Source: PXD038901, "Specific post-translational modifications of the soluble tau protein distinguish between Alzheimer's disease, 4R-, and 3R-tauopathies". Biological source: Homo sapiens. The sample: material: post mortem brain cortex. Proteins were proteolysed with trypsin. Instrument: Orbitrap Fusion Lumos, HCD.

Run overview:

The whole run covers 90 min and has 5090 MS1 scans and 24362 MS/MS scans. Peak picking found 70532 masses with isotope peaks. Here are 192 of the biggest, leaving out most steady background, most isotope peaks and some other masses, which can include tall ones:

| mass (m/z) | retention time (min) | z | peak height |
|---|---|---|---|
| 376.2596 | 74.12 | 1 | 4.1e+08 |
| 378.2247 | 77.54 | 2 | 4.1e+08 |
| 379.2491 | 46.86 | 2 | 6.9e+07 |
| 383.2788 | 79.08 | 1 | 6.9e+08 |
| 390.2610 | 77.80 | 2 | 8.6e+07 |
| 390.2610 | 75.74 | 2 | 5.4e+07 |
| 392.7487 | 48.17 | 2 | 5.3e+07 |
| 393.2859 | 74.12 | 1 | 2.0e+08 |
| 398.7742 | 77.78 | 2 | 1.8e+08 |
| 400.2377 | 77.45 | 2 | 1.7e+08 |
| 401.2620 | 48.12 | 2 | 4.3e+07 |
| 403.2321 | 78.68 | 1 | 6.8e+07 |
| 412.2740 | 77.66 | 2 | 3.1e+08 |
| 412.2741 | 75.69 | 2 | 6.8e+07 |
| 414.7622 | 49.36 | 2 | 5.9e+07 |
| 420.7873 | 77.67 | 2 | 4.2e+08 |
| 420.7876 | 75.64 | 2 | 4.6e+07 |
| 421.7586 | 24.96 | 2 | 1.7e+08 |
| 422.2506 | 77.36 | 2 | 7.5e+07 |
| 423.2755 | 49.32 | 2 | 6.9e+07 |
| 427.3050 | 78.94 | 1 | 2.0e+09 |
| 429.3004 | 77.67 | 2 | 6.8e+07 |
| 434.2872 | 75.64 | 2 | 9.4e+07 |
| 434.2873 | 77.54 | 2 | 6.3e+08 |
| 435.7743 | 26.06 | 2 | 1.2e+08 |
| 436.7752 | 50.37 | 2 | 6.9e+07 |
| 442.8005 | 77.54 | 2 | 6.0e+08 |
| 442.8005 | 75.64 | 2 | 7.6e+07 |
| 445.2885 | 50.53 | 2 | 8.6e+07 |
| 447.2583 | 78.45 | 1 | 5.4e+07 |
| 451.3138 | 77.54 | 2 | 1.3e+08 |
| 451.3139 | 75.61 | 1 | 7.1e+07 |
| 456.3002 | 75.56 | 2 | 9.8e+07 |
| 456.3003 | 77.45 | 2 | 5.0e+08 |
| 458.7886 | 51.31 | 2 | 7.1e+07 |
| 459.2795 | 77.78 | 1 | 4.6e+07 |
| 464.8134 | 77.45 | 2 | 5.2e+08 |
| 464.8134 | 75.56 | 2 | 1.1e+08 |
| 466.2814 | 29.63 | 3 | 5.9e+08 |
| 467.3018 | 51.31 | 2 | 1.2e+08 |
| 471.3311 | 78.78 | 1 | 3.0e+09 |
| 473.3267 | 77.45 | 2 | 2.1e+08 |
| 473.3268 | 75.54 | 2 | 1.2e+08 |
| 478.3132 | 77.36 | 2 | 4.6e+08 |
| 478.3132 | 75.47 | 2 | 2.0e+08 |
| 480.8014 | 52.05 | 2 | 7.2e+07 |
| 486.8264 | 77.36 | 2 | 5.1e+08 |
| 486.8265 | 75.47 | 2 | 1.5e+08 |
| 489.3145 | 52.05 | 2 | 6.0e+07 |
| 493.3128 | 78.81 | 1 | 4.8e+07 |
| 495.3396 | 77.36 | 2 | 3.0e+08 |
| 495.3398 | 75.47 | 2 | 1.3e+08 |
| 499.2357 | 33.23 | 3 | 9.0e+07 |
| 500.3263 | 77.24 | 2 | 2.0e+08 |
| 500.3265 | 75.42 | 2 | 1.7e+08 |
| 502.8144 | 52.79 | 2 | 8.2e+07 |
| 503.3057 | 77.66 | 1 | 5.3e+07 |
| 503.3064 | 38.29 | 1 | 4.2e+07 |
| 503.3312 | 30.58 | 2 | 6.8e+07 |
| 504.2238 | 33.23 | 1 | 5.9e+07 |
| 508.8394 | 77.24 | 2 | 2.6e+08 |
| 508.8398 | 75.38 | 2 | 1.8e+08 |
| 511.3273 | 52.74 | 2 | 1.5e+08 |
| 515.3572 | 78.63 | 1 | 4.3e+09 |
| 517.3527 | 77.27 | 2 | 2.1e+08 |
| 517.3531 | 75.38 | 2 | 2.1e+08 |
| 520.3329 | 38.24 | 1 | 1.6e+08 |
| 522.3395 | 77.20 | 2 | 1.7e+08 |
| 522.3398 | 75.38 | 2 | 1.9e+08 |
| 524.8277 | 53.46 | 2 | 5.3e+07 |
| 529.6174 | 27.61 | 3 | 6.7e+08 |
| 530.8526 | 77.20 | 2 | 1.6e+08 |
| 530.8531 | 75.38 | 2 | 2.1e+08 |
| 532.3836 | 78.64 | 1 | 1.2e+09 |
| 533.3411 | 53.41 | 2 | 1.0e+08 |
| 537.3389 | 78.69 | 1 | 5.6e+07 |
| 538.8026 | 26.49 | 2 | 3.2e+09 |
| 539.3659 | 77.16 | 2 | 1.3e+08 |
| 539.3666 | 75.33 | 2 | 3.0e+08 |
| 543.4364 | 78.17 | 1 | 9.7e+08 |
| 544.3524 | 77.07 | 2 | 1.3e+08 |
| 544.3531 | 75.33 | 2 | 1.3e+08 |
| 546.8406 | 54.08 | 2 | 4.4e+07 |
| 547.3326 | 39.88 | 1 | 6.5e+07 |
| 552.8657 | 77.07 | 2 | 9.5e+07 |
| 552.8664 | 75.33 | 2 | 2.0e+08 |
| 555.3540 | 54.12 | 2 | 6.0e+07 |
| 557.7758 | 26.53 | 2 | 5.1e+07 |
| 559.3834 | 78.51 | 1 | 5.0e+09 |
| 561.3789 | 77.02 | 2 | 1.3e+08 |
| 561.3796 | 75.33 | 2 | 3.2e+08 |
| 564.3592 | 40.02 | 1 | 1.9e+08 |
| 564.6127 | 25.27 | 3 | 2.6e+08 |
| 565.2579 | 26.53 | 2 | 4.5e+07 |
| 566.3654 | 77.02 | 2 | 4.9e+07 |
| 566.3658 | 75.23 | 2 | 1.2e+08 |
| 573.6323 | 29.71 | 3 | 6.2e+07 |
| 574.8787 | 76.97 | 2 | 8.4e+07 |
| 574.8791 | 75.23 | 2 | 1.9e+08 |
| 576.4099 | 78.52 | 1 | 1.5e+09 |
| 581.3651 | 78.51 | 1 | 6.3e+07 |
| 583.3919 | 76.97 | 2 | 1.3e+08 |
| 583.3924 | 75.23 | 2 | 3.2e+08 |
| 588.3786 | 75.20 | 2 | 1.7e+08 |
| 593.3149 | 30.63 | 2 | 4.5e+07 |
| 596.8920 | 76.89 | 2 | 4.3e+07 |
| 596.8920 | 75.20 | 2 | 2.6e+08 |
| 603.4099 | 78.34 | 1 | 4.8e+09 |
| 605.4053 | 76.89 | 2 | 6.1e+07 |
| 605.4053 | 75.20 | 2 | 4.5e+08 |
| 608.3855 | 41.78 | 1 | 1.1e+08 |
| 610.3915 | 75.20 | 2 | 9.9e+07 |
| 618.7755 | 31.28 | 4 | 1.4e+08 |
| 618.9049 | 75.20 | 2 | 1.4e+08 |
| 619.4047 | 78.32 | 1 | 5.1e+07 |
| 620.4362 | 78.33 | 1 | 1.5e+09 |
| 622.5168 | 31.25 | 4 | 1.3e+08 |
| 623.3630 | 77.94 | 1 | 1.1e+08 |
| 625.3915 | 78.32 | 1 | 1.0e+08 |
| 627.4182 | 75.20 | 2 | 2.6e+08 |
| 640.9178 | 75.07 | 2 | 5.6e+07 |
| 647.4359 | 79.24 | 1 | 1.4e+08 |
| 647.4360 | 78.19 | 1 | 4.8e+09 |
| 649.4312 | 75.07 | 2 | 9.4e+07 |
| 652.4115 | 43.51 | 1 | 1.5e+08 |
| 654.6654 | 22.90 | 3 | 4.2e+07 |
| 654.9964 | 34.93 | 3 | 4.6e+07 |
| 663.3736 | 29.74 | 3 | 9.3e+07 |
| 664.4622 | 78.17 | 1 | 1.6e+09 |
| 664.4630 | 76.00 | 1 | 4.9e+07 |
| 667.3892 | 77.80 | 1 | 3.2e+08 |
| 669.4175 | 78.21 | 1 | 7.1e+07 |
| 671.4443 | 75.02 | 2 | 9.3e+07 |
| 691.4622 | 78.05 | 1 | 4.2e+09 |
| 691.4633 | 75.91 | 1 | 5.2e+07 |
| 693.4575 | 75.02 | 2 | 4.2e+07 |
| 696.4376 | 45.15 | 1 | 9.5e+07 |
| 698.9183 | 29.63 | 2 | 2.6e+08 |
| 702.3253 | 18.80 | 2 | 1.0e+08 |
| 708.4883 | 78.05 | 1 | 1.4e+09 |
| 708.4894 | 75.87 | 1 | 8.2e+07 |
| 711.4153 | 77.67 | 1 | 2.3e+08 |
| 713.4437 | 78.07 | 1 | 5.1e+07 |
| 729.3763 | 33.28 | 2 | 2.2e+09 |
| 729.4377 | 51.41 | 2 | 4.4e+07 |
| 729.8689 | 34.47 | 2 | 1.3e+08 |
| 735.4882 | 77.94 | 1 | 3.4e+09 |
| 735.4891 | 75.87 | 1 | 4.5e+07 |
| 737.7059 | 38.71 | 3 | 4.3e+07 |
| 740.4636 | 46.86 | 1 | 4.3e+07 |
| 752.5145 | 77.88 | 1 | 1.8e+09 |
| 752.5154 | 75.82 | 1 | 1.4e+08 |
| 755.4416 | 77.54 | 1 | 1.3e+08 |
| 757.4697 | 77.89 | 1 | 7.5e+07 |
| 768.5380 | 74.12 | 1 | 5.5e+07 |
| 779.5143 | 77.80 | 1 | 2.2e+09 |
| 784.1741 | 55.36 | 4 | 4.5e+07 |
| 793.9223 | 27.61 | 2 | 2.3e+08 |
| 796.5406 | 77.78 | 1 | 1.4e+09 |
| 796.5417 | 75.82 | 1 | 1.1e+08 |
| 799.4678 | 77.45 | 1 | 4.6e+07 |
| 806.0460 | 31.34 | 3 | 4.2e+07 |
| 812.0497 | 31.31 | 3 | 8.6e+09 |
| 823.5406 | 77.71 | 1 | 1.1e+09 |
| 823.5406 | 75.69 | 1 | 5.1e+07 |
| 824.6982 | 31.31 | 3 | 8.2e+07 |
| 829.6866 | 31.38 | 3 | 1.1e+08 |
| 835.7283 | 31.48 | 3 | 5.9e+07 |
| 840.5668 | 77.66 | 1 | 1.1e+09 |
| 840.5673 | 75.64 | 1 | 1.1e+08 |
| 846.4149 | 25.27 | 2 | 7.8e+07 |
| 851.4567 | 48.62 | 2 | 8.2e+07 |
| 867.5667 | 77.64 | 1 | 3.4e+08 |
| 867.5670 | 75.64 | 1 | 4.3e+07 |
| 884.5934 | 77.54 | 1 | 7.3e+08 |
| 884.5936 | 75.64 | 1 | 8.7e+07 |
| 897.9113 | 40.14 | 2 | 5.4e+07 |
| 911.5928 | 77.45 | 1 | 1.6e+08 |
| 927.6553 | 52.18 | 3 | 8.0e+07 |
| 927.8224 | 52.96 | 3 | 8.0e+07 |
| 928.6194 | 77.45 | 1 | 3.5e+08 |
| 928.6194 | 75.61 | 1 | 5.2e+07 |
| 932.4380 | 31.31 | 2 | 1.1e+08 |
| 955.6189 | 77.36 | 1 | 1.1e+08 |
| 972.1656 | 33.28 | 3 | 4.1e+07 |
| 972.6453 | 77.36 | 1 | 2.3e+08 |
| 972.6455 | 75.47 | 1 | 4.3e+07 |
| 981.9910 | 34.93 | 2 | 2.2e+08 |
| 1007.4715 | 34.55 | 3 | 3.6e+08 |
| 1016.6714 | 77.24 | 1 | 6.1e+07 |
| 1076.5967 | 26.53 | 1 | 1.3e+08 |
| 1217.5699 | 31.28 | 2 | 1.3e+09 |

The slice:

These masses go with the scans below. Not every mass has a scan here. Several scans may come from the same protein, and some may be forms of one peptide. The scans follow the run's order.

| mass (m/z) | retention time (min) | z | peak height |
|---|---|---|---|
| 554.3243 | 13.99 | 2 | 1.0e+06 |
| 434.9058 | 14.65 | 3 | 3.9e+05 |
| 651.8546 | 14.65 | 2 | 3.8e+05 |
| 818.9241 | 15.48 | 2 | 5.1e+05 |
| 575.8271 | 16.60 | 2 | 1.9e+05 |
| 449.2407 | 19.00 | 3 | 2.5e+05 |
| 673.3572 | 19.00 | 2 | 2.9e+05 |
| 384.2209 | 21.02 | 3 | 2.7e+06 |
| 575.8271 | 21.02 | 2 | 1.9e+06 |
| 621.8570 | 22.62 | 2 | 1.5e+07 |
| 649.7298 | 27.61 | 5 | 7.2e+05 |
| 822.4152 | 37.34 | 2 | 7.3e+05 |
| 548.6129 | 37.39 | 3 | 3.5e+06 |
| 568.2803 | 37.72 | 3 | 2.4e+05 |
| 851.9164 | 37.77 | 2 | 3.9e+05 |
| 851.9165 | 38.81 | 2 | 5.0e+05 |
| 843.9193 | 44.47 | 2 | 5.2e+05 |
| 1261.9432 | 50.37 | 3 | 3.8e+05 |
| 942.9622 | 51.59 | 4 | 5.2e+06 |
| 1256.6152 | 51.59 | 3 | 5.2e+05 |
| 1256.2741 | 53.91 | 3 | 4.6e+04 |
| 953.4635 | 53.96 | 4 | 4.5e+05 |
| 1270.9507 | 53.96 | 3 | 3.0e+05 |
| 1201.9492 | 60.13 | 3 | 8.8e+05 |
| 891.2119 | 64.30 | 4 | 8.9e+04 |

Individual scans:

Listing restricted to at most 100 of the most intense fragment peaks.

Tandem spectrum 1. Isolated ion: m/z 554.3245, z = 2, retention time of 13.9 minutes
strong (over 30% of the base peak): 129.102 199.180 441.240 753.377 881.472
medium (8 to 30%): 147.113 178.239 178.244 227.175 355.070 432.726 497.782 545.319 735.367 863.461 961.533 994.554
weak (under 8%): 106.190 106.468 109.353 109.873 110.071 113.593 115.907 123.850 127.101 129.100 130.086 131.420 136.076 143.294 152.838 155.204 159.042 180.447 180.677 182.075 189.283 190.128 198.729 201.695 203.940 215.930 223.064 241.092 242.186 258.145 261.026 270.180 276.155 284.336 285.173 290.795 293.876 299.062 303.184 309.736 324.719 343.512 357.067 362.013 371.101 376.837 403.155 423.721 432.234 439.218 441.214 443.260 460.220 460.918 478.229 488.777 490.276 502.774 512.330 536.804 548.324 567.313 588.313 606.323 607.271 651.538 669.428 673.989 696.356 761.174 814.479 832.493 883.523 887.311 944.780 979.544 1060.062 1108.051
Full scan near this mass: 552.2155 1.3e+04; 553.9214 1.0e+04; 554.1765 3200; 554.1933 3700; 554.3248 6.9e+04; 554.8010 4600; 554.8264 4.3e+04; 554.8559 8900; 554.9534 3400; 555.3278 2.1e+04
Ions assigned: 147.113 y_1 +K, 276.155 y_2 +E, 439.218 y_3 +Y, 567.313 y_4 +K, 696.356 y_5 +E, 753.377 y_6 +G, 881.472 y_7 +K, 441.240 y_7++, 994.554 y_8 +I, 497.782 y_8++, 227.175 b_2 +LI, 669.428 b_6, 832.493 b_7 +Y, 961.533 b_8 +E, 129.102 y_1-H2O, 130.086 y_1-NH3, 258.145 y_2-H2O, 735.367 y_6-H2O, 863.461 y_7-H2O, 432.234 y_7-H2O++, 432.726 y_7-NH3++, 488.777 y_8-H2O++, 814.479 b_7-H2O, 199.180 a_2, 545.319 prec-H2O++, 242.186 internal IK, 443.260 internal KGEK, 478.229 internal GEKY, 136.076 imm(Y)
Peptide candidates: {"LIKGEKYEK": "99%"}
Source protein: Succinyl-CoA:3-ketoacid coenzyme A transferase 1, mitochondrial (OXCT1, P55809)

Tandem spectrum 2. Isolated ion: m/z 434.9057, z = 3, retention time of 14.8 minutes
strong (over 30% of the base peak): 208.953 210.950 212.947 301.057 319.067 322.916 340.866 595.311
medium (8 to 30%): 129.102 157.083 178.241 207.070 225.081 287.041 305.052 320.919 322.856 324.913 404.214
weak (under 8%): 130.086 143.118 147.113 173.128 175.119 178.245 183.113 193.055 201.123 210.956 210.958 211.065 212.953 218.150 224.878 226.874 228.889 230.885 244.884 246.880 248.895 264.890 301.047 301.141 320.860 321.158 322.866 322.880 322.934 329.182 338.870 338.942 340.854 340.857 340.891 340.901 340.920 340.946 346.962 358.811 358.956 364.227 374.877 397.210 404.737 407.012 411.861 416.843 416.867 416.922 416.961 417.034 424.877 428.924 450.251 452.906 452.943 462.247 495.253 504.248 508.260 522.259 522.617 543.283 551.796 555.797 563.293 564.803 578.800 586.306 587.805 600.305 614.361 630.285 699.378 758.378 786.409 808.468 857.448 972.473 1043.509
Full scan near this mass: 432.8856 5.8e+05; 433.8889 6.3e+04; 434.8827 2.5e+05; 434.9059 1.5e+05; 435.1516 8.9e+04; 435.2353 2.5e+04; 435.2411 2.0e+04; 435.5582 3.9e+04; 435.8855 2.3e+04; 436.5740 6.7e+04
Ions assigned: 147.113 y_1 +K, 218.150 y_2 +A, 404.214 y_4 +GE, 495.253 y_9++, 551.796 y_10++ +I, 595.311 y_11++ +S, 397.210 y_11+++, 201.123 b_2 +LS, 364.227 b_6++, 450.251 b_8++ +GD, 543.283 b_10++ +GE, 578.800 b_11++ +A, 129.102 y_1-H2O, 130.086 y_1-NH3, 329.182 y_3-H2O, 972.473 y_9-NH3, 586.306 y_11-H2O++, 183.113 b_2-H2O, 173.128 a_2
Peptide candidates: {"LSIRKEGDGEAK": "90%"}
Source protein: Succinyl-CoA:3-ketoacid coenzyme A transferase 1, mitochondrial (OXCT1, P55809)

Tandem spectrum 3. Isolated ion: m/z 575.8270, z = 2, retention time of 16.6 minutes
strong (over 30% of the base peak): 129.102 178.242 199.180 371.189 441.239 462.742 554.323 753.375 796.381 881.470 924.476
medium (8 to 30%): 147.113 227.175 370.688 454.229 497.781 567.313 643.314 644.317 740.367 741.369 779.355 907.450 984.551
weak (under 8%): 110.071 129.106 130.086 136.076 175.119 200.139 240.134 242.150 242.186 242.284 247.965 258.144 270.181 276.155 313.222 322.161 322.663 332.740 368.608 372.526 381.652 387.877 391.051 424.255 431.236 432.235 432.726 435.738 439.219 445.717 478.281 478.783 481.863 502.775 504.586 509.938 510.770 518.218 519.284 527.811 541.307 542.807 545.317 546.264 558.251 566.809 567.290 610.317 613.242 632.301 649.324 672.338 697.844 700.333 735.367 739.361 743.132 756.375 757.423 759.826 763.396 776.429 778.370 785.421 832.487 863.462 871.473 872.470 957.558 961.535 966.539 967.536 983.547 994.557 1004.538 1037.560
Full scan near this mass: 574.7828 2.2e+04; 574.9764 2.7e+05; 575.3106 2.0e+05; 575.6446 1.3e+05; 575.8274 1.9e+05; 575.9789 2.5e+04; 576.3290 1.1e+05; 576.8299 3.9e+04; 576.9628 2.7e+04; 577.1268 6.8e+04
Against scan 1, this peptide measures about 43.01 Da heavier. The peaks in common include scan 1's b_2, y_1, y_2 and y_3. Moved by the same mass: that scan's b_8 to 1004.538, y_4 to 610.317, y_5 to 739.361, y_6 to 796.381, y_7 to 924.476.
Ions assigned: 147.113 y_1 +K, 276.155 y_2 +E, 439.219 y_3 +Y, 610.317 y_4 +K[Carbamyl], 739.361 y_5 +E, 796.381 y_6 +G, 924.476 y_7 +K, 462.742 y_7++, 1037.560 y_8 +I, 519.284 y_8++, 227.175 b_2 +LI, 1004.538 b_8, 502.775 b_8++, 129.102 y_1-H2O, 130.086 y_1-NH3, 258.144 y_2-H2O, 778.370 y_6-H2O, 779.355 y_6-NH3, 907.450 y_7-NH3, 454.229 y_7-NH3++, 510.770 y_8-NH3++, 199.180 a_2, 567.313 prec-NH3++, 136.076 imm(Y)
Peptide candidates: {"LIKGEK[Carbamyl]YEK": "65%", "LIK[Carbamyl]GEKYEK": "5%"}
Too few site-determining ions to place the modification firmly.
Source protein: Succinyl-CoA:3-ketoacid coenzyme A transferase 1, mitochondrial (OXCT1, P55809), if the peptide is right

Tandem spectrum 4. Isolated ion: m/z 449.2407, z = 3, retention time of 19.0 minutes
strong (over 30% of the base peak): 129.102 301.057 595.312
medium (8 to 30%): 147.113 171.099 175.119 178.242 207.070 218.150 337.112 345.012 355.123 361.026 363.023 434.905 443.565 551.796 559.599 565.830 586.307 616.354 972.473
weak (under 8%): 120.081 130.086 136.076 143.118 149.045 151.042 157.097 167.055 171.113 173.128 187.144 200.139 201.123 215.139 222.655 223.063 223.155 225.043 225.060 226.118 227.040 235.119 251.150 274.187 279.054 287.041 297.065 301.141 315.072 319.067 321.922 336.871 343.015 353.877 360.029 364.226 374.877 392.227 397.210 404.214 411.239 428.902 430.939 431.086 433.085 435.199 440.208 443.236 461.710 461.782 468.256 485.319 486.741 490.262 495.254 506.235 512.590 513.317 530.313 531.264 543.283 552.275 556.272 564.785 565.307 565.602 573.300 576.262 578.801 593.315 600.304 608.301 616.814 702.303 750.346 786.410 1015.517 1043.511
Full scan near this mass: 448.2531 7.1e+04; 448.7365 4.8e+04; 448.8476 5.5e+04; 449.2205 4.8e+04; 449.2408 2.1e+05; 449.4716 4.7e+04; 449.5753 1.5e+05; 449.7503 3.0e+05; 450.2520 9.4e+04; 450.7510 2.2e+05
Against scan 2, the neutral mass is about 43.00 Da heavier. Recurring here: that scan's y_1, y_2, y_4, y_9++, y_10++, y_11++ and y_11+++. Shifted by that mass, divided by the ion's charge: that scan's b_10++ to 564.785, b_11++ to 600.304.
Ions assigned: 147.113 y_1 +K, 218.150 y_2 +A, 404.214 y_4 +GE, 576.262 y_6 +GD, 495.254 y_9++ +RKE, 551.796 y_10++ +I, 595.312 y_11++ +S, 397.210 y_11+++, 157.097 b_1 +[Carbamyl]-L, 513.317 b_4 +SIR, 564.785 b_10++, 600.304 b_11++ +A, 130.086 y_1-NH3, 200.139 y_2-H2O, 201.123 y_2-NH3, 972.473 y_9-NH3, 486.741 y_9-NH3++, 543.283 y_10-NH3++, 586.307 y_11-H2O++, 226.118 b_2-H2O, 556.272 b_10-NH3++, 129.102 a_1, 485.319 a_4, 443.236 prec-H2O+++, 443.565 prec-NH3+++
Peptide candidates: {"[Carbamyl]-LSIRKEGDGEAK": "85%"}
Source protein: Succinyl-CoA:3-ketoacid coenzyme A transferase 1, mitochondrial (OXCT1, P55809)

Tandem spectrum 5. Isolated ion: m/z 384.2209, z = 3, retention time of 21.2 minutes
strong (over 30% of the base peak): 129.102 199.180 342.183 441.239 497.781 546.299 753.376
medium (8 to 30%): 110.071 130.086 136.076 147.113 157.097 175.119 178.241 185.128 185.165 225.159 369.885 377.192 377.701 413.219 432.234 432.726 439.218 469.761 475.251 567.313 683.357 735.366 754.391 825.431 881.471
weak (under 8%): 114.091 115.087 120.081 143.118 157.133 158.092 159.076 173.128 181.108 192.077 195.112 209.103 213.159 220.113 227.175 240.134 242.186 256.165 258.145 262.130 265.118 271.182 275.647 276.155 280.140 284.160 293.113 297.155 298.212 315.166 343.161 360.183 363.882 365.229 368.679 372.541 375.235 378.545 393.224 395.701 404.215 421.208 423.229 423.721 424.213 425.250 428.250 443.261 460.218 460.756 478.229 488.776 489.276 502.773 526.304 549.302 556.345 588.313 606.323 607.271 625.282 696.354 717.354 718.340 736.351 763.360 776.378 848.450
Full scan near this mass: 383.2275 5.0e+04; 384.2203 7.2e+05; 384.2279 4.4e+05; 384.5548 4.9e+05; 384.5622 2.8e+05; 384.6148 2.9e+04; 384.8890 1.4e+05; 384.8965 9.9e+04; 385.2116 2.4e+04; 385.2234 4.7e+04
Against scan 1, this peptide measures about 43.01 Da heavier. Shared peaks include that scan's y_2, y_3, y_4, y_5, y_6, y_7, y_7++ and y_8++.
Ions assigned: 147.113 y_1 +K, 276.155 y_2 +E, 439.218 y_3 +Y, 220.113 y_3++, 567.313 y_4 +K, 284.160 y_4++, 696.354 y_5 +E, 753.376 y_6 +G, 377.192 y_6++, 881.471 y_7 +K, 441.239 y_7++, 497.781 y_8++ +I, 157.097 b_1 +[Carbamyl]-L, 502.773 b_8++, 130.086 y_1-NH3, 258.145 y_2-H2O, 421.208 y_3-H2O, 549.302 y_4-H2O, 275.647 y_4-NH3++, 735.366 y_6-H2O, 736.351 y_6-NH3, 368.679 y_6-NH3++, 432.234 y_7-H2O++, 432.726 y_7-NH3++, 488.776 y_8-H2O++, 129.102 a_1, 242.186 a_2, 378.545 prec-NH3+++, 265.118 internal YE-CO, 293.113 internal YE, 297.155 internal KGE-H2O, 315.166 internal KGE, 428.250 internal IKGE, 443.261 internal KGEK, 478.229 internal GEKY, 136.076 imm(Y), 489.276 y_8-H2O++ 13C
Peptide candidates: {"[Carbamyl]-LIKGEKYEK": "85%"}
Source protein: Succinyl-CoA:3-ketoacid coenzyme A transferase 1, mitochondrial (OXCT1, P55809)

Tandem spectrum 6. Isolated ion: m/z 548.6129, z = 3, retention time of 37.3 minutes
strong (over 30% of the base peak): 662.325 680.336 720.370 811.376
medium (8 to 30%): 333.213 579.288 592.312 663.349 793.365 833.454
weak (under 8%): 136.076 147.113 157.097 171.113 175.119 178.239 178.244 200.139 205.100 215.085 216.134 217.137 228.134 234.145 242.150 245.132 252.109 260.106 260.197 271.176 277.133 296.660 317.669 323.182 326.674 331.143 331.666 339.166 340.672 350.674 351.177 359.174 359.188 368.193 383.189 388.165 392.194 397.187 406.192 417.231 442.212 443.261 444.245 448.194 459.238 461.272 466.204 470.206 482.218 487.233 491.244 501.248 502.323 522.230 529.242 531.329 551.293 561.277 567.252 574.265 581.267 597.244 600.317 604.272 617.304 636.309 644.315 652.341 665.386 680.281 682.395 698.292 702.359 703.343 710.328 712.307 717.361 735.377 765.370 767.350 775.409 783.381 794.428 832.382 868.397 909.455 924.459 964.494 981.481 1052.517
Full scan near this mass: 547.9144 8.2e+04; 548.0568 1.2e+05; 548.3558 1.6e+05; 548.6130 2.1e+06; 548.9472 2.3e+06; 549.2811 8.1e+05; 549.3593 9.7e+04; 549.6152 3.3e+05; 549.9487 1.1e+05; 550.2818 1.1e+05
Ions assigned: 147.113 y_1 +K, 234.145 y_2 +S, 333.213 y_3 +V, 461.272 y_4 +Q, 592.312 y_5 +M, 296.660 y_5++, 663.349 y_6 +A, 720.370 y_7 +G, 833.454 y_8 +L, 417.231 y_8++, 964.494 y_9 +M, 252.109 b_3 +GGH, 351.177 b_4 +V, 466.204 b_5 +D, 579.288 b_6 +L, 680.336 b_7 +T, 340.672 b_7++, 811.376 b_8 +M, 406.192 b_8++, 924.459 b_9 +L, 981.481 b_10 +G, 491.244 b_10++, 1052.517 b_11 +A, 216.134 y_2-H2O, 443.261 y_4-H2O, 444.245 y_4-NH3, 702.359 y_7-H2O, 703.343 y_7-NH3, 448.194 b_5-H2O, 561.277 b_6-H2O, 662.325 b_7-H2O, 331.666 b_7-H2O++, 793.365 b_8-H2O, 397.187 b_8-H2O++, 323.182 a_4, 551.293 a_6, 652.341 a_7, 783.381 a_8, 171.113 internal LG, 200.139 internal QV-CO, 217.137 internal ML-CO, 228.134 internal QV, 242.150 internal LGA, 245.132 internal ML, 260.106 internal MQ, 331.143 internal AMQ, 359.174 internal MQV, 388.165 internal GAMQ
Peptide candidates: {"GGHVDLTMLGAMQVSK": "99%"}
Source protein: Succinyl-CoA:3-ketoacid coenzyme A transferase 1, mitochondrial (OXCT1, P55809)

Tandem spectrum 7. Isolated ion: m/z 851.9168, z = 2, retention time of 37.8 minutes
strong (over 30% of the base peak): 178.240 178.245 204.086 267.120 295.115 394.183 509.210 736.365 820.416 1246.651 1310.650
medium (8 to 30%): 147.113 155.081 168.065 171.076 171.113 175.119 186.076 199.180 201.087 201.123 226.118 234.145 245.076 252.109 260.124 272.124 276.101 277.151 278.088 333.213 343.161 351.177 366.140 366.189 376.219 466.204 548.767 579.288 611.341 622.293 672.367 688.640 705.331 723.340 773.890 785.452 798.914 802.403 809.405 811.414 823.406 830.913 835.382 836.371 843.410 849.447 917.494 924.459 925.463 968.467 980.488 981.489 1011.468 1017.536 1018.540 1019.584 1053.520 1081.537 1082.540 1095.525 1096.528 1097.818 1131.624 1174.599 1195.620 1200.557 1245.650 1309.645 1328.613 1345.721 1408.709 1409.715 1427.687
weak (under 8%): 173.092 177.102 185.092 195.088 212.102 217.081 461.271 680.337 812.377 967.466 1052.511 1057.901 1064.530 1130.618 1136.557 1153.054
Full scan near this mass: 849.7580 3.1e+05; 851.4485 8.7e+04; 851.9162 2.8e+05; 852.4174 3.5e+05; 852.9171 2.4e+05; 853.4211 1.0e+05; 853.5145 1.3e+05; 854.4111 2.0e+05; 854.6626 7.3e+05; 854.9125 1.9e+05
Compared with scan 6, this peptide measures about 59.00 Da heavier. Recurring here: that scan's y_1, y_2, y_3 and y_4.
Ions assigned: 147.113 y_1 +K, 234.145 y_2 +S, 333.213 y_3 +V, 461.271 y_4 +Q, 736.365 y_7 +GAM[Oxidation], 849.447 y_8 +L, 980.488 y_9 +M, 1081.537 y_10 +T, 1309.645 y_12 +DL, 1408.709 y_13 +V, 295.115 b_3 +[Carbamyl]-GGH, 394.183 b_4 +V, 509.210 b_5 +D, 622.293 b_6 +L, 723.340 b_7 +T, 967.466 b_9 +ML, 1095.525 b_11 +GA, 672.367 y_7-CH4SO, 785.452 y_8-CH4SO, 1017.536 y_10-CH4SO, 1130.618 y_11-CH4SO, 1245.650 y_12-CH4SO, 705.331 b_7-H2O, 836.371 b_8-H2O, 267.120 a_3, 366.189 a_4, 276.101 internal GAM[Oxidation], 1082.540 y_10 13C
Peptide candidates: {"[Carbamyl]-GGHVDLTMLGAM[Oxidation]QVSK": "85%"}
Source protein: Succinyl-CoA:3-ketoacid coenzyme A transferase 1, mitochondrial (OXCT1, P55809)

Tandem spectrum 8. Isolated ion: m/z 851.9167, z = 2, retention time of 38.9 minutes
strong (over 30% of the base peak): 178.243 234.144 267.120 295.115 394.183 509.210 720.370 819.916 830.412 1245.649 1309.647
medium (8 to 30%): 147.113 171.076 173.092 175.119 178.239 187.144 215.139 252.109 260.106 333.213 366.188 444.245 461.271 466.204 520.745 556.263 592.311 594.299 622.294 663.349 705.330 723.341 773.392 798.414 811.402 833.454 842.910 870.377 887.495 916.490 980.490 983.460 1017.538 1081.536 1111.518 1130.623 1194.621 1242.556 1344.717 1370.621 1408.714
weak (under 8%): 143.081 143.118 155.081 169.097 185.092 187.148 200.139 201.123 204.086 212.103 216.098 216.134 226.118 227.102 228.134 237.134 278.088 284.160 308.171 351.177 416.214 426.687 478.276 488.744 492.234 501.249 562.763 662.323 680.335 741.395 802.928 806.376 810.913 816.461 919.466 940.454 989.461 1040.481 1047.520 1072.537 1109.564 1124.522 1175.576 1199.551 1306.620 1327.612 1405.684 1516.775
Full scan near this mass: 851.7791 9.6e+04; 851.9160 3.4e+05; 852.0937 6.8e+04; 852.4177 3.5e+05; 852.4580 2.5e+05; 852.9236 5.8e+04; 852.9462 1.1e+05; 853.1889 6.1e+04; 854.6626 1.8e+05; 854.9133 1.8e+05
Same precursor as scan 7. A modification may sit on another residue here, which would move the fragments between the two sites. Recurring here: scan 7's y_1, y_2, y_3, y_4, y_9, y_10, y_12 and y_13.
Ions assigned: 147.113 y_1 +K, 234.144 y_2 +S, 333.213 y_3 +V, 461.271 y_4 +Q, 592.311 y_5 +M, 663.349 y_6 +A, 720.370 y_7 +G, 833.454 y_8 +L, 980.490 y_9 +M[Oxidation], 1081.536 y_10 +T, 1194.621 y_11 +L, 1309.647 y_12 +D, 1408.714 y_13 +V, 773.392 y_14++ +H, 295.115 b_3 +[Carbamyl]-GGH, 394.183 b_4 +V, 509.210 b_5 +D, 622.294 b_6 +L, 723.341 b_7 +T, 870.377 b_8 +M[Oxidation], 983.460 b_9 +L, 492.234 b_9++, 1040.481 b_10 +G, 520.745 b_10++, 1111.518 b_11 +A, 556.263 b_11++, 1242.556 b_12 +M, 1370.621 b_13 +Q, 216.134 y_2-H2O, 444.245 y_4-NH3, 916.490 y_9-CH4SO, 1017.538 y_10-CH4SO, 1130.623 y_11-CH4SO, 1245.649 y_12-CH4SO, 1344.717 y_13-CH4SO, 741.395 y_14-CH4SO++, 705.330 b_7-H2O, 806.376 b_8-CH4SO, 426.687 b_8-H2O++, 919.466 b_9-CH4SO, 1047.520 b_11-CH4SO, 1306.620 b_13-CH4SO, 1405.684 b_14-CH4SO, 267.120 a_3, 366.188 a_4, 594.299 a_6, 819.916 prec-CH4SO++, 842.910 prec-H2O++, 187.144 internal LT-CO, 200.139 internal QV-CO, 215.139 internal LT, 228.134 internal QV, 237.134 internal HV, 260.106 internal MQ
Peptide candidates: {"[Carbamyl]-GGHVDLTM[Oxidation]LGAMQVSK": "85%"}
Source protein: Succinyl-CoA:3-ketoacid coenzyme A transferase 1, mitochondrial (OXCT1, P55809)

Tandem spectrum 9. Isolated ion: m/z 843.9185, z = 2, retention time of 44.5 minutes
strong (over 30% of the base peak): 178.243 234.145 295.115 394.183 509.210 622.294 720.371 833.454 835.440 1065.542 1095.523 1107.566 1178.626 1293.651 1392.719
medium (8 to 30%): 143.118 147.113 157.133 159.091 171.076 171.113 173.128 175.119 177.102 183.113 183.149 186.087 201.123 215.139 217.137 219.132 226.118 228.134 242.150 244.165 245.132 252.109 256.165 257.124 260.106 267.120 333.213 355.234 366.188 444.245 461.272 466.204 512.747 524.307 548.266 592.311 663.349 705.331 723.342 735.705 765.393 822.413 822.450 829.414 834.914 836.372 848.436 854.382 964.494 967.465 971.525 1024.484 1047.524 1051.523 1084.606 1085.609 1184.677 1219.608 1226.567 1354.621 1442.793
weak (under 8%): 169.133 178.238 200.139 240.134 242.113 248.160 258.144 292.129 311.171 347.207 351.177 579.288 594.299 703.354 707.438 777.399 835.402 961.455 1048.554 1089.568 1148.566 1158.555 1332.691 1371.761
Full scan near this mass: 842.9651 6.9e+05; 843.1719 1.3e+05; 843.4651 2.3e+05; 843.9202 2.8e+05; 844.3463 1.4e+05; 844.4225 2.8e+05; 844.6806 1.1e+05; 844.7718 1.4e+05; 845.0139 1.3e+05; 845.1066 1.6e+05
Compared with scan 8, the neutral mass is about 16.00 Da lighter. Shared peaks include scan 8's y_1, y_2, y_3, y_4, y_5, y_6, y_7 and y_8. Shifted by that mass, divided by the ion's charge: scan 8's b_8 to 854.382, b_9 to 967.465, b_10 to 1024.484, b_10++ to 512.747, b_11 to 1095.523.
Ions assigned: 147.113 y_1 +K, 234.145 y_2 +S, 333.213 y_3 +V, 461.272 y_4 +Q, 592.311 y_5 +M, 663.349 y_6 +A, 720.371 y_7 +G, 833.454 y_8 +L, 964.494 y_9 +M, 1065.542 y_10 +T, 1178.626 y_11 +L, 1293.651 y_12 +D, 1392.719 y_13 +V, 765.393 y_14++ +H, 295.115 b_3 +[Carbamyl]-GGH, 394.183 b_4 +V, 509.210 b_5 +D, 622.294 b_6 +L, 723.342 b_7 +T, 854.382 b_8 +M, 967.465 b_9 +L, 1024.484 b_10 +G, 512.747 b_10++, 1095.523 b_11 +A, 548.266 b_11++, 1226.567 b_12 +M, 1354.621 b_13 +Q, 444.245 y_4-NH3, 1047.524 y_10-H2O, 705.331 b_7-H2O, 836.372 b_8-H2O, 267.120 a_3, 366.188 a_4, 594.299 a_6, 834.914 prec-H2O++, 835.402 prec-NH3++, 143.118 internal LG-CO, 171.113 internal LG, 200.139 internal QV-CO, 215.139 internal LT, 217.137 internal ML-CO, 228.134 internal QV, 242.150 internal LGA, 245.132 internal ML, 260.106 internal MQ
Peptide candidates: {"[Carbamyl]-GGHVDLTMLGAMQVSK": "90%"}
Source protein: Succinyl-CoA:3-ketoacid coenzyme A transferase 1, mitochondrial (OXCT1, P55809)

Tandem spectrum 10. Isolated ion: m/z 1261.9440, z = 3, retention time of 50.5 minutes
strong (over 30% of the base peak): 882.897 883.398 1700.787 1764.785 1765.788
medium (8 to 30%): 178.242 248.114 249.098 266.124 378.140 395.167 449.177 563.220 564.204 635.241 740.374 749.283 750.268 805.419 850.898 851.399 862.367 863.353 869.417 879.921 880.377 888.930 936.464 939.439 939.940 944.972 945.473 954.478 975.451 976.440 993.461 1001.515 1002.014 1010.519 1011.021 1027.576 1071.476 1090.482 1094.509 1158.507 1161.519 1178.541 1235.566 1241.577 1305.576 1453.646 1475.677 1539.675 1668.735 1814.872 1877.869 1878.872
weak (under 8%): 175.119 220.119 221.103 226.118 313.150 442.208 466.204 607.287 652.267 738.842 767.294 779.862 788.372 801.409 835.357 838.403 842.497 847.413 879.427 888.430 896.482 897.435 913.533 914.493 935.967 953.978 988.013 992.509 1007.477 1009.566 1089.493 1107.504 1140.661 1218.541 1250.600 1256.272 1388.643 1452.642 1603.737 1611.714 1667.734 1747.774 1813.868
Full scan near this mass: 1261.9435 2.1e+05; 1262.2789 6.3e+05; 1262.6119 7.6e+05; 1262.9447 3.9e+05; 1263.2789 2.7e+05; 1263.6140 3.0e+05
Ions assigned: 175.119 y_1 +R, 740.374 y_6, 869.417 y_7 +E, 1071.476 y_9 +SD, 1158.507 y_10 +S, 1305.576 y_11 +F, 1452.642 y_12 +F, 1539.675 y_13 +S, 1667.734 y_15 +GA, 1764.785 y_16 +P, 882.897 y_16++, 1877.869 y_17 +L, 939.439 y_17++, 266.124 b_2 +QH, 395.167 b_3 +E, 466.204 b_4 +A, 652.267 b_6 +DA, 767.294 b_7 +D, 880.377 b_8 +L, 993.461 b_9 +I, 1107.504 b_10 +N, 1178.541 b_11 +A, 1235.566 b_12 +G, 897.435 b_17++, 953.978 b_18++ +I, 1010.519 b_19++ +L, 805.419 y_7-CH4SO, 851.399 y_7-H2O, 1007.477 y_9-CH4SO, 1094.509 y_10-CH4SO, 1241.577 y_11-CH4SO, 1388.643 y_12-CH4SO, 1603.737 y_15-CH4SO, 1700.787 y_16-CH4SO, 1747.774 y_16-NH3, 850.898 y_16-CH4SO++, 1813.868 y_17-CH4SO, 248.114 b_2-H2O, 249.098 b_2-NH3, 378.140 b_3-NH3, 449.177 b_4-NH3, 563.220 b_5-H2O, 564.204 b_5-NH3, 635.241 b_6-NH3, 749.283 b_7-H2O, 750.268 b_7-NH3, 862.367 b_8-H2O, 863.353 b_8-NH3, 975.451 b_9-H2O, 976.440 b_9-NH3, 1089.493 b_10-H2O, 1090.482 b_10-NH3, 1161.519 b_11-NH3, 1218.541 b_12-NH3, 1475.677 b_14-NH3, 788.372 b_15-H2O++, 838.403 b_16-NH3++, 888.430 b_17-H2O++, 888.930 b_17-NH3++, 944.972 b_18-H2O++, 1001.515 b_19-H2O++, 1002.014 b_19-NH3++, 1256.272 prec-NH3+++, 226.118 internal PGA, 313.150 internal PGAS, 607.287 internal PGASFF, 883.398 y_16++ 13C, 939.940 y_17++ 13C, 945.473 b_18-H2O++ 13C, 954.478 b_18++ 13C, 1011.021 b_19++ 13C, 1453.646 y_12 13C, 1668.735 y_15 13C, 1765.788 y_16 13C, 1814.872 y_17-CH4SO 13C, 1878.872 y_17 13C
Peptide candidates: {"QHEADADLINAGKETVTILPGASFFSSDESFAM[Oxidation]IR": "99%"}
Source protein: Succinyl-CoA:3-ketoacid coenzyme A transferase 1, mitochondrial (OXCT1, P55809)

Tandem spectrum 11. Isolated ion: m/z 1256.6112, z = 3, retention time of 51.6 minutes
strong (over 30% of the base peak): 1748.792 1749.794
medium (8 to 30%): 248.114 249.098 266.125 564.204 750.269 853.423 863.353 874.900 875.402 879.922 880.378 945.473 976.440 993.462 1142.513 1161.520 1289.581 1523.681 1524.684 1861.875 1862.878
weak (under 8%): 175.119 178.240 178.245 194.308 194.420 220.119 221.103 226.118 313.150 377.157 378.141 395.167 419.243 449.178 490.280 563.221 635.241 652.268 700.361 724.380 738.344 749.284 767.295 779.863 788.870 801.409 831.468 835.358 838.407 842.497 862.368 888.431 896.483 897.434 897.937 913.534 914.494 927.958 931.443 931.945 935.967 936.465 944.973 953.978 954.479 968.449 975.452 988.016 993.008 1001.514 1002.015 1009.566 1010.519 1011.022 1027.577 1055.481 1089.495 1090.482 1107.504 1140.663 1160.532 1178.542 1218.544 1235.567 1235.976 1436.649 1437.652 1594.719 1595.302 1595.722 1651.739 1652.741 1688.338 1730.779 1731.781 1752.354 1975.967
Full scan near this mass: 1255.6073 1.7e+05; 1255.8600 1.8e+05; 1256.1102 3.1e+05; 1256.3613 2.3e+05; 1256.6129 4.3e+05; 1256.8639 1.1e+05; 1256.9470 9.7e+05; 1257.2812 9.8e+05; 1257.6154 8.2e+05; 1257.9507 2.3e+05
Compared with scan 10, the neutral mass is about 16.00 Da lighter. The peaks in common include scan 10's b_9, b_10, b_11, b_12, b_17++, b_18++, b_19++ and y_1. Shifted by that mass: that scan's y_6 to 724.380, y_7 to 853.423, y_9 to 1055.481, y_10 to 1142.513, y_11 to 1289.581.
Ions assigned: 175.119 y_1 +R, 419.243 y_3 +MI, 490.280 y_4 +A, 724.380 y_6 +SF, 853.423 y_7 +E, 968.449 y_8 +D, 1055.481 y_9 +S, 1142.513 y_10 +S, 1289.581 y_11 +F, 1436.649 y_12 +F, 1523.681 y_13 +S, 1594.719 y_14 +A, 1651.739 y_15 +G, 1748.792 y_16 +P, 874.900 y_16++, 1861.875 y_17 +L, 931.443 y_17++, 266.125 b_2 +QH, 395.167 b_3 +E, 652.268 b_6 +ADA, 767.295 b_7 +D, 880.378 b_8 +L, 993.462 b_9 +I, 1107.504 b_10 +N, 1178.542 b_11 +A, 1235.567 b_12 +G, 897.434 b_17++, 953.978 b_18++ +I, 1010.519 b_19++ +L, 1730.779 y_16-H2O, 1731.781 y_16-NH3, 248.114 b_2-H2O, 249.098 b_2-NH3, 377.157 b_3-H2O, 378.141 b_3-NH3, 449.178 b_4-NH3, 563.221 b_5-H2O, 564.204 b_5-NH3, 635.241 b_6-NH3, 749.284 b_7-H2O, 750.269 b_7-NH3, 862.368 b_8-H2O, 863.353 b_8-NH3, 975.452 b_9-H2O, 976.440 b_9-NH3, 1089.495 b_10-H2O, 1090.482 b_10-NH3, 1160.532 b_11-H2O, 1161.520 b_11-NH3, 1218.544 b_12-NH3, 738.344 b_14-NH3++, 788.870 b_15-NH3++, 838.407 b_16-NH3++, 888.431 b_17-H2O++, 944.973 b_18-H2O++, 945.473 b_18-NH3++, 1001.514 b_19-H2O++, 1002.015 b_19-NH3++, 226.118 internal PGA, 313.150 internal PGAS, 875.402 y_16++ 13C, 897.937 b_17++ 13C, 931.945 y_17++ 13C, 954.479 b_18++ 13C, 1011.022 b_19++ 13C, 1437.652 y_12 13C, 1524.684 y_13 13C, 1595.722 y_14 13C, 1652.741 y_15 13C, 1749.794 y_16 13C, 1862.878 y_17 13C
Peptide candidates: {"QHEADADLINAGKETVTILPGASFFSSDESFAMIR": "99%"}
Source protein: Succinyl-CoA:3-ketoacid coenzyme A transferase 1, mitochondrial (OXCT1, P55809)

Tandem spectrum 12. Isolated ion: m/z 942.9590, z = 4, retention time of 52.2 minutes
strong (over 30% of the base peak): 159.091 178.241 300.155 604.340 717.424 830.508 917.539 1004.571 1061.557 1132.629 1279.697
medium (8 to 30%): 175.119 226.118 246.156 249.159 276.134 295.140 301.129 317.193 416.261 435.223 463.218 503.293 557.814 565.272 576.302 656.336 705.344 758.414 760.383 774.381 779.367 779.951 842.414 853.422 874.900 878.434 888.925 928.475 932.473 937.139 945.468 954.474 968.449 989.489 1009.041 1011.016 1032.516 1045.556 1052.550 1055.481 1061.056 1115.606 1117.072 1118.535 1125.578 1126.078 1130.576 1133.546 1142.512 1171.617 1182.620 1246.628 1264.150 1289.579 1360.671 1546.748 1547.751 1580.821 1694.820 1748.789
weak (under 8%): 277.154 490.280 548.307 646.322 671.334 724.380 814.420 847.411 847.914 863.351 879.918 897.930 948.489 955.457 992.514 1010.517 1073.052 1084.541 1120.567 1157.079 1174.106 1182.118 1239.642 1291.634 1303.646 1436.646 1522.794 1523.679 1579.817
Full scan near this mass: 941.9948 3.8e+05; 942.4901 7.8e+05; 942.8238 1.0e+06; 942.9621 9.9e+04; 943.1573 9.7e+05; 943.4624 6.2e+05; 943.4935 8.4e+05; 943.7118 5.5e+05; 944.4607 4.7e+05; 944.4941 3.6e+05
Compared with scan 11, the neutral mass is about 1.00 Da heavier. The peaks in common include scan 11's y_8, y_9, y_10, y_11, y_12, y_13, y_16 and y_16++. Shifted by that mass, divided by the ion's charge: scan 11's b_17++ to 897.930, b_18++ to 954.474, b_19++ to 1011.016.
Ions assigned: 175.119 y_1 +R, 490.280 y_4 +AMI, 724.380 y_6 +SF, 853.422 y_7 +E, 968.449 y_8 +D, 1055.481 y_9 +S, 1142.512 y_10 +S, 1289.579 y_11 +F, 1436.646 y_12 +F, 1523.679 y_13 +S, 1748.789 y_16 +PGA, 874.900 y_16++, 847.411 b_16++, 565.272 b_16+++, 897.930 b_17++ +T, 954.474 b_18++ +I, 1011.016 b_19++ +L, 863.351 b_8-NH3, 888.925 b_17-H2O++, 945.468 b_18-H2O++, 847.914 b_16++ 13C
Peptide candidates: {"QHEADADLIN[Deamidated]AGKETVTILPGASFFSSDESFAMIR": "65%"}
Source protein: Succinyl-CoA:3-ketoacid coenzyme A transferase 1, mitochondrial (OXCT1, P55809), if the peptide is right

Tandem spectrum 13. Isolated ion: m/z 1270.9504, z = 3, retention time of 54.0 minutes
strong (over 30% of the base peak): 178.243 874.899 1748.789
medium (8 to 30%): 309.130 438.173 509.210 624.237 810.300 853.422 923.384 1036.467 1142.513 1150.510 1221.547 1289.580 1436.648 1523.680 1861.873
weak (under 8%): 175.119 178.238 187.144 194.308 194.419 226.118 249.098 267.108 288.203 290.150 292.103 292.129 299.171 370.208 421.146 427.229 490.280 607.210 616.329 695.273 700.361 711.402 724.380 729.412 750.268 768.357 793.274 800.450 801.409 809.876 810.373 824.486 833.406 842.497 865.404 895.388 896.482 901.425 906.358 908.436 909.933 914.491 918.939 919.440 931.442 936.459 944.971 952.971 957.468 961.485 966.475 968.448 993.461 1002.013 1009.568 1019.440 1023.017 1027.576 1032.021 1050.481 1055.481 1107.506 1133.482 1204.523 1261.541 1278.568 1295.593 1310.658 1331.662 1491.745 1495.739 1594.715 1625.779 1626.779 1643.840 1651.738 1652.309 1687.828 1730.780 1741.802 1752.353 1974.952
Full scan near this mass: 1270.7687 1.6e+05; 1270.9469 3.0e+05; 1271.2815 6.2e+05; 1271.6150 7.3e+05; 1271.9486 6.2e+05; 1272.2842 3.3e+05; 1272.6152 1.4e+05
Compared with scan 11, this peptide measures about 43.02 Da heavier. The peaks in common include scan 11's y_12, y_13, y_14, y_15, y_16, y_16++, y_17 and y_17++. Shifted by that mass: that scan's b_6 to 695.273, b_7 to 810.300, b_8 to 923.384, b_9 to 1036.467, b_10 to 1150.510.
Ions assigned: 175.119 y_1 +R, 288.203 y_2 +I, 490.280 y_4 +AM, 724.380 y_6 +SF, 853.422 y_7 +E, 968.448 y_8 +D, 1055.481 y_9 +S, 1142.513 y_10 +S, 1289.580 y_11 +F, 1436.648 y_12 +F, 1523.680 y_13 +S, 1594.715 y_14 +A, 1651.738 y_15 +G, 1748.789 y_16 +P, 874.899 y_16++, 1861.873 y_17 +L, 931.442 y_17++, 1974.952 y_18 +I, 309.130 b_2 +[Carbamyl]-QH, 438.173 b_3 +E, 509.210 b_4 +A, 624.237 b_5 +D, 695.273 b_6 +A, 810.300 b_7 +D, 923.384 b_8 +L, 1036.467 b_9 +I, 1150.510 b_10 +N, 1221.547 b_11 +A, 1278.568 b_12 +G, 768.357 b_14++ +KE, 918.939 b_17++ +TVT, 1032.021 b_19++ +IL, 1730.780 y_16-H2O, 292.103 b_2-NH3, 421.146 b_3-NH3, 607.210 b_5-NH3, 793.274 b_7-NH3, 906.358 b_8-NH3, 1019.440 b_9-NH3, 1133.482 b_10-NH3, 1204.523 b_11-NH3, 1261.541 b_12-NH3, 809.876 b_15-H2O++, 810.373 b_15-NH3++, 909.933 b_17-H2O++, 966.475 b_18-H2O++, 1023.017 b_19-H2O++, 895.388 a_8, 226.118 internal PGA, 249.098 internal HE-H2O, 267.108 internal HE, 299.171 internal INA, 919.440 b_17++ 13C
Peptide candidates: {"[Carbamyl]-QHEADADLINAGKETVTILPGASFFSSDESFAMIR": "85%"}
Source protein: Succinyl-CoA:3-ketoacid coenzyme A transferase 1, mitochondrial (OXCT1, P55809)

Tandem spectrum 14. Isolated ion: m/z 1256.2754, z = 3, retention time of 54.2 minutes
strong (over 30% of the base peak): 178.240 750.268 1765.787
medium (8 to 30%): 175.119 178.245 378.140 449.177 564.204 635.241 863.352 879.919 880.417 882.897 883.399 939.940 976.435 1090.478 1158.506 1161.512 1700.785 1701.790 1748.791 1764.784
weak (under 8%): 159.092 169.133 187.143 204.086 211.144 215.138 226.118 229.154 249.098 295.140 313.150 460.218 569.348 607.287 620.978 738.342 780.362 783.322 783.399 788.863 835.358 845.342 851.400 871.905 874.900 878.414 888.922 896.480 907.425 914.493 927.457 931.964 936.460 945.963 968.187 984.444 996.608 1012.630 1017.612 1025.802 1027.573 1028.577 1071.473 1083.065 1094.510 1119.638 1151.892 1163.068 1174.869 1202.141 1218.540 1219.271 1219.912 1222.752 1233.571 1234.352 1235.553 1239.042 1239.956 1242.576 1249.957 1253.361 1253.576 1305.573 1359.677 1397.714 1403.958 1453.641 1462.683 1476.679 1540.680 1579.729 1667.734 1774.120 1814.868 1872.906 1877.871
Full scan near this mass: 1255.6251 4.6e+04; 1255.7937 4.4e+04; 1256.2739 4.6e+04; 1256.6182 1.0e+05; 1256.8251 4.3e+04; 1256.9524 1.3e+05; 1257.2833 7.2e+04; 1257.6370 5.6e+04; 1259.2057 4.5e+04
Against scan 10, this peptide measures about 17.01 Da lighter. Recurring here: scan 10's y_1, y_9, y_10, y_11, y_15, y_16, y_16++ and y_17. Moved by the same mass: scan 10's b_8 to 863.352, b_9 to 976.435, b_10 to 1090.478, b_11 to 1161.512, b_12 to 1218.540.
Ions assigned: 175.119 y_1 +R, 984.444 y_8, 1071.473 y_9 +S, 1158.506 y_10 +S, 1305.573 y_11 +F, 1667.734 y_15, 1764.784 y_16 +P, 882.897 y_16++, 1877.871 y_17 +L, 249.098 b_2 +[Gln->pyro-Glu]-QH, 378.140 b_3 +E, 449.177 b_4 +A, 564.204 b_5 +D, 635.241 b_6 +A, 750.268 b_7 +D, 863.352 b_8 +L, 976.435 b_9 +I, 1090.478 b_10 +N, 1161.512 b_11 +A, 1218.540 b_12 +G, 738.342 b_14++ +KE, 788.863 b_15++ +T, 888.922 b_17++ +VT, 851.400 y_7-H2O, 1094.510 y_10-CH4SO, 1700.785 y_16-CH4SO, 845.342 b_8-H2O, 879.919 b_17-H2O++, 1872.906 b_18-NH3, 936.460 b_18-H2O++, 835.358 a_8, 226.118 internal PGA, 313.150 internal PGAS, 460.218 internal PGASF, 607.287 internal PGASFF, 880.417 b_17-H2O++ 13C, 883.399 y_16++ 13C, 1701.790 y_16-CH4SO 13C, 1765.787 y_16 13C
Peptide candidates: {"[Gln->pyro-Glu]-QHEADADLINAGKETVTILPGASFFSSDESFAM[Oxidation]IR": "90%"}
Source protein: Succinyl-CoA:3-ketoacid coenzyme A transferase 1, mitochondrial (OXCT1, P55809)

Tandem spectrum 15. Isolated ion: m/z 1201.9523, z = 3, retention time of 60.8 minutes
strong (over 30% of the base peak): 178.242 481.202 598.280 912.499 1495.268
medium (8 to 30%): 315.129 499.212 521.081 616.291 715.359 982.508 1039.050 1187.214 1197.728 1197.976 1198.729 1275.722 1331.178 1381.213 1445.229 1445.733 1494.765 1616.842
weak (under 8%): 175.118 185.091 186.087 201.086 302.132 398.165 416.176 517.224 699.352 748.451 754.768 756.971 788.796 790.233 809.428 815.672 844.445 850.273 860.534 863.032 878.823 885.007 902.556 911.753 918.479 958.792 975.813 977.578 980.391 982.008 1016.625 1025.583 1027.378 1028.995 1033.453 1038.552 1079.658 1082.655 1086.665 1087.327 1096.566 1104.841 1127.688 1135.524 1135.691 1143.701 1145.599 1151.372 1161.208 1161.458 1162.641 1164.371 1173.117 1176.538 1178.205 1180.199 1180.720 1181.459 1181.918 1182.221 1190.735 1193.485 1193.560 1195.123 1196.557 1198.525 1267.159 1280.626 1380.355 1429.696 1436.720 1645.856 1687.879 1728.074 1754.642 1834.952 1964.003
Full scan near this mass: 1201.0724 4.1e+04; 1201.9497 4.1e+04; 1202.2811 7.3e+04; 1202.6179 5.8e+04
Ions assigned: 175.118 y_1 +R, 912.499 y_7, 1025.583 y_8 +I, 1162.641 y_9 +H, 1275.722 y_10 +I, 1616.842 y_13 +PED, 1687.879 y_14 +A, 844.445 y_14++, 1834.952 y_15 +F, 982.008 y_17++ +GA, 1038.552 y_18++ +I, 1145.599 y_20++ +VD, 1331.178 y_23++ +EEI, 1445.229 y_25++ +EV, 1494.765 y_26++ +V, 186.087 b_2 +[Carbamyl]-AA, 315.129 b_3 +E, 416.176 b_4 +T, 517.224 b_5 +T, 616.291 b_6 +V, 715.359 b_7 +V, 1436.720 y_25-NH3++, 398.165 b_4-H2O, 499.212 b_5-H2O, 598.280 b_6-H2O, 302.132 internal AET, 982.508 y_17++ 13C, 1039.050 y_18++ 13C, 1445.733 y_25++ 13C
Peptide candidates: {"[Carbamyl]-AAETTVVEVEEIVDIGAFAPEDIHIPQIYVHR": "80%"}
Source protein: Succinyl-CoA:3-ketoacid coenzyme A transferase 1, mitochondrial (OXCT1, P55809), if the peptide is right

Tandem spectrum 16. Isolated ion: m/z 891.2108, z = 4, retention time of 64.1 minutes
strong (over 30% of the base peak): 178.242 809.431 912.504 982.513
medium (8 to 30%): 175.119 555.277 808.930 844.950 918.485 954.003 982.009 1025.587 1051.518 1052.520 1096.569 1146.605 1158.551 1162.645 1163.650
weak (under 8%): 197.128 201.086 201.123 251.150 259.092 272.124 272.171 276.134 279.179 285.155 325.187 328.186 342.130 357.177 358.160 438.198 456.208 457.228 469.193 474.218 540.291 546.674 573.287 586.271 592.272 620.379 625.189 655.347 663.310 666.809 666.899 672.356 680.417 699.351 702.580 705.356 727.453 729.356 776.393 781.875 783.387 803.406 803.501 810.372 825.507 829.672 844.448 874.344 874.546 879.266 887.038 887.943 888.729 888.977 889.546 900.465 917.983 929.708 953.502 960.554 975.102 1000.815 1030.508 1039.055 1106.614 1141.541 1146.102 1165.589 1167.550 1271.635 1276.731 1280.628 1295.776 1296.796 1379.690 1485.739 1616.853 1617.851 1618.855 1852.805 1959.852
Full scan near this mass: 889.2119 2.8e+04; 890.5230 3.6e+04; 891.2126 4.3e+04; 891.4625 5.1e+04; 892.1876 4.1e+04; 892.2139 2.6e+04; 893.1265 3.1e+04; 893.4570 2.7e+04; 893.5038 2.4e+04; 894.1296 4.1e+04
Ions assigned: none made
Peptide candidates: unidentified

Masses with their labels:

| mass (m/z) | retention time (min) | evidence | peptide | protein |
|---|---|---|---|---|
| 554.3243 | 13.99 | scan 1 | LIKGEKYEK | OXCT1 |
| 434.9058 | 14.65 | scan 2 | LSIRKEGDGEAK | OXCT1 |
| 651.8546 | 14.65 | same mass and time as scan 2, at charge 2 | LSIRKEGDGEAK | OXCT1 |
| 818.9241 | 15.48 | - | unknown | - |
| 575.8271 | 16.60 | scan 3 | LIKGEK[Carbamyl]YEK (uncertain) | OXCT1, if the peptide is right |
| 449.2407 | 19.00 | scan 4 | [Carbamyl]-LSIRKEGDGEAK | OXCT1 |
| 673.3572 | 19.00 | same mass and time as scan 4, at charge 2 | [Carbamyl]-LSIRKEGDGEAK | OXCT1 |
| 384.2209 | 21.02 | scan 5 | [Carbamyl]-LIKGEKYEK | OXCT1 |
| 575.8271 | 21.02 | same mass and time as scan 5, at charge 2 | [Carbamyl]-LIKGEKYEK | OXCT1 |
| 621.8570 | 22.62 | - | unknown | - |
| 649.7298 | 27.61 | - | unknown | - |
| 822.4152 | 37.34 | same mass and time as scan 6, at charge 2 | GGHVDLTMLGAMQVSK | OXCT1 |
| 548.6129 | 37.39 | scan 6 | GGHVDLTMLGAMQVSK | OXCT1 |
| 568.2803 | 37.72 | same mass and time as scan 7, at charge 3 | [Carbamyl]-GGHVDLTMLGAM[Oxidation]QVSK | OXCT1 |
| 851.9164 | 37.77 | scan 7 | [Carbamyl]-GGHVDLTMLGAM[Oxidation]QVSK | OXCT1 |
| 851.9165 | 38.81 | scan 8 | [Carbamyl]-GGHVDLTM[Oxidation]LGAMQVSK | OXCT1 |
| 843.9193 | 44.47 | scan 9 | [Carbamyl]-GGHVDLTMLGAMQVSK | OXCT1 |
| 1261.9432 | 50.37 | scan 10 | QHEADADLINAGKETVTILPGASFFSSDESFAM[Oxidation]IR | OXCT1 |
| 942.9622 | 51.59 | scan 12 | QHEADADLIN[Deamidated]AGKETVTILPGASFFSSDESFAMIR (uncertain) | OXCT1, if the peptide is right |
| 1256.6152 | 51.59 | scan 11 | QHEADADLINAGKETVTILPGASFFSSDESFAMIR | OXCT1 |
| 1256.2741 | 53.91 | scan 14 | [Gln->pyro-Glu]-QHEADADLINAGKETVTILPGASFFSSDESFAM[Oxidation]IR | OXCT1 |
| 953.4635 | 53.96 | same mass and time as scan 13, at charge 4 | [Carbamyl]-QHEADADLINAGKETVTILPGASFFSSDESFAMIR | OXCT1 |
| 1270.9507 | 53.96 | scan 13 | [Carbamyl]-QHEADADLINAGKETVTILPGASFFSSDESFAMIR | OXCT1 |
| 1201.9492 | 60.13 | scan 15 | [Carbamyl]-AAETTVVEVEEIVDIGAFAPEDIHIPQIYVHR (uncertain) | OXCT1, if the peptide is right |
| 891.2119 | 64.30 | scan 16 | unknown | - |

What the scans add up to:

- Scans 1, 2, 4, 5, 6, 7, 8, 9, 10, 11, 13 and 14: 4 peptides of Succinyl-CoA:3-ketoacid coenzyme A transferase 1, mitochondrial (OXCT1, P55809). These scans cover residues 269-277, 282-293 and 356-406 of its 520 residues. Scans 3, 12 and 15 may belong here too.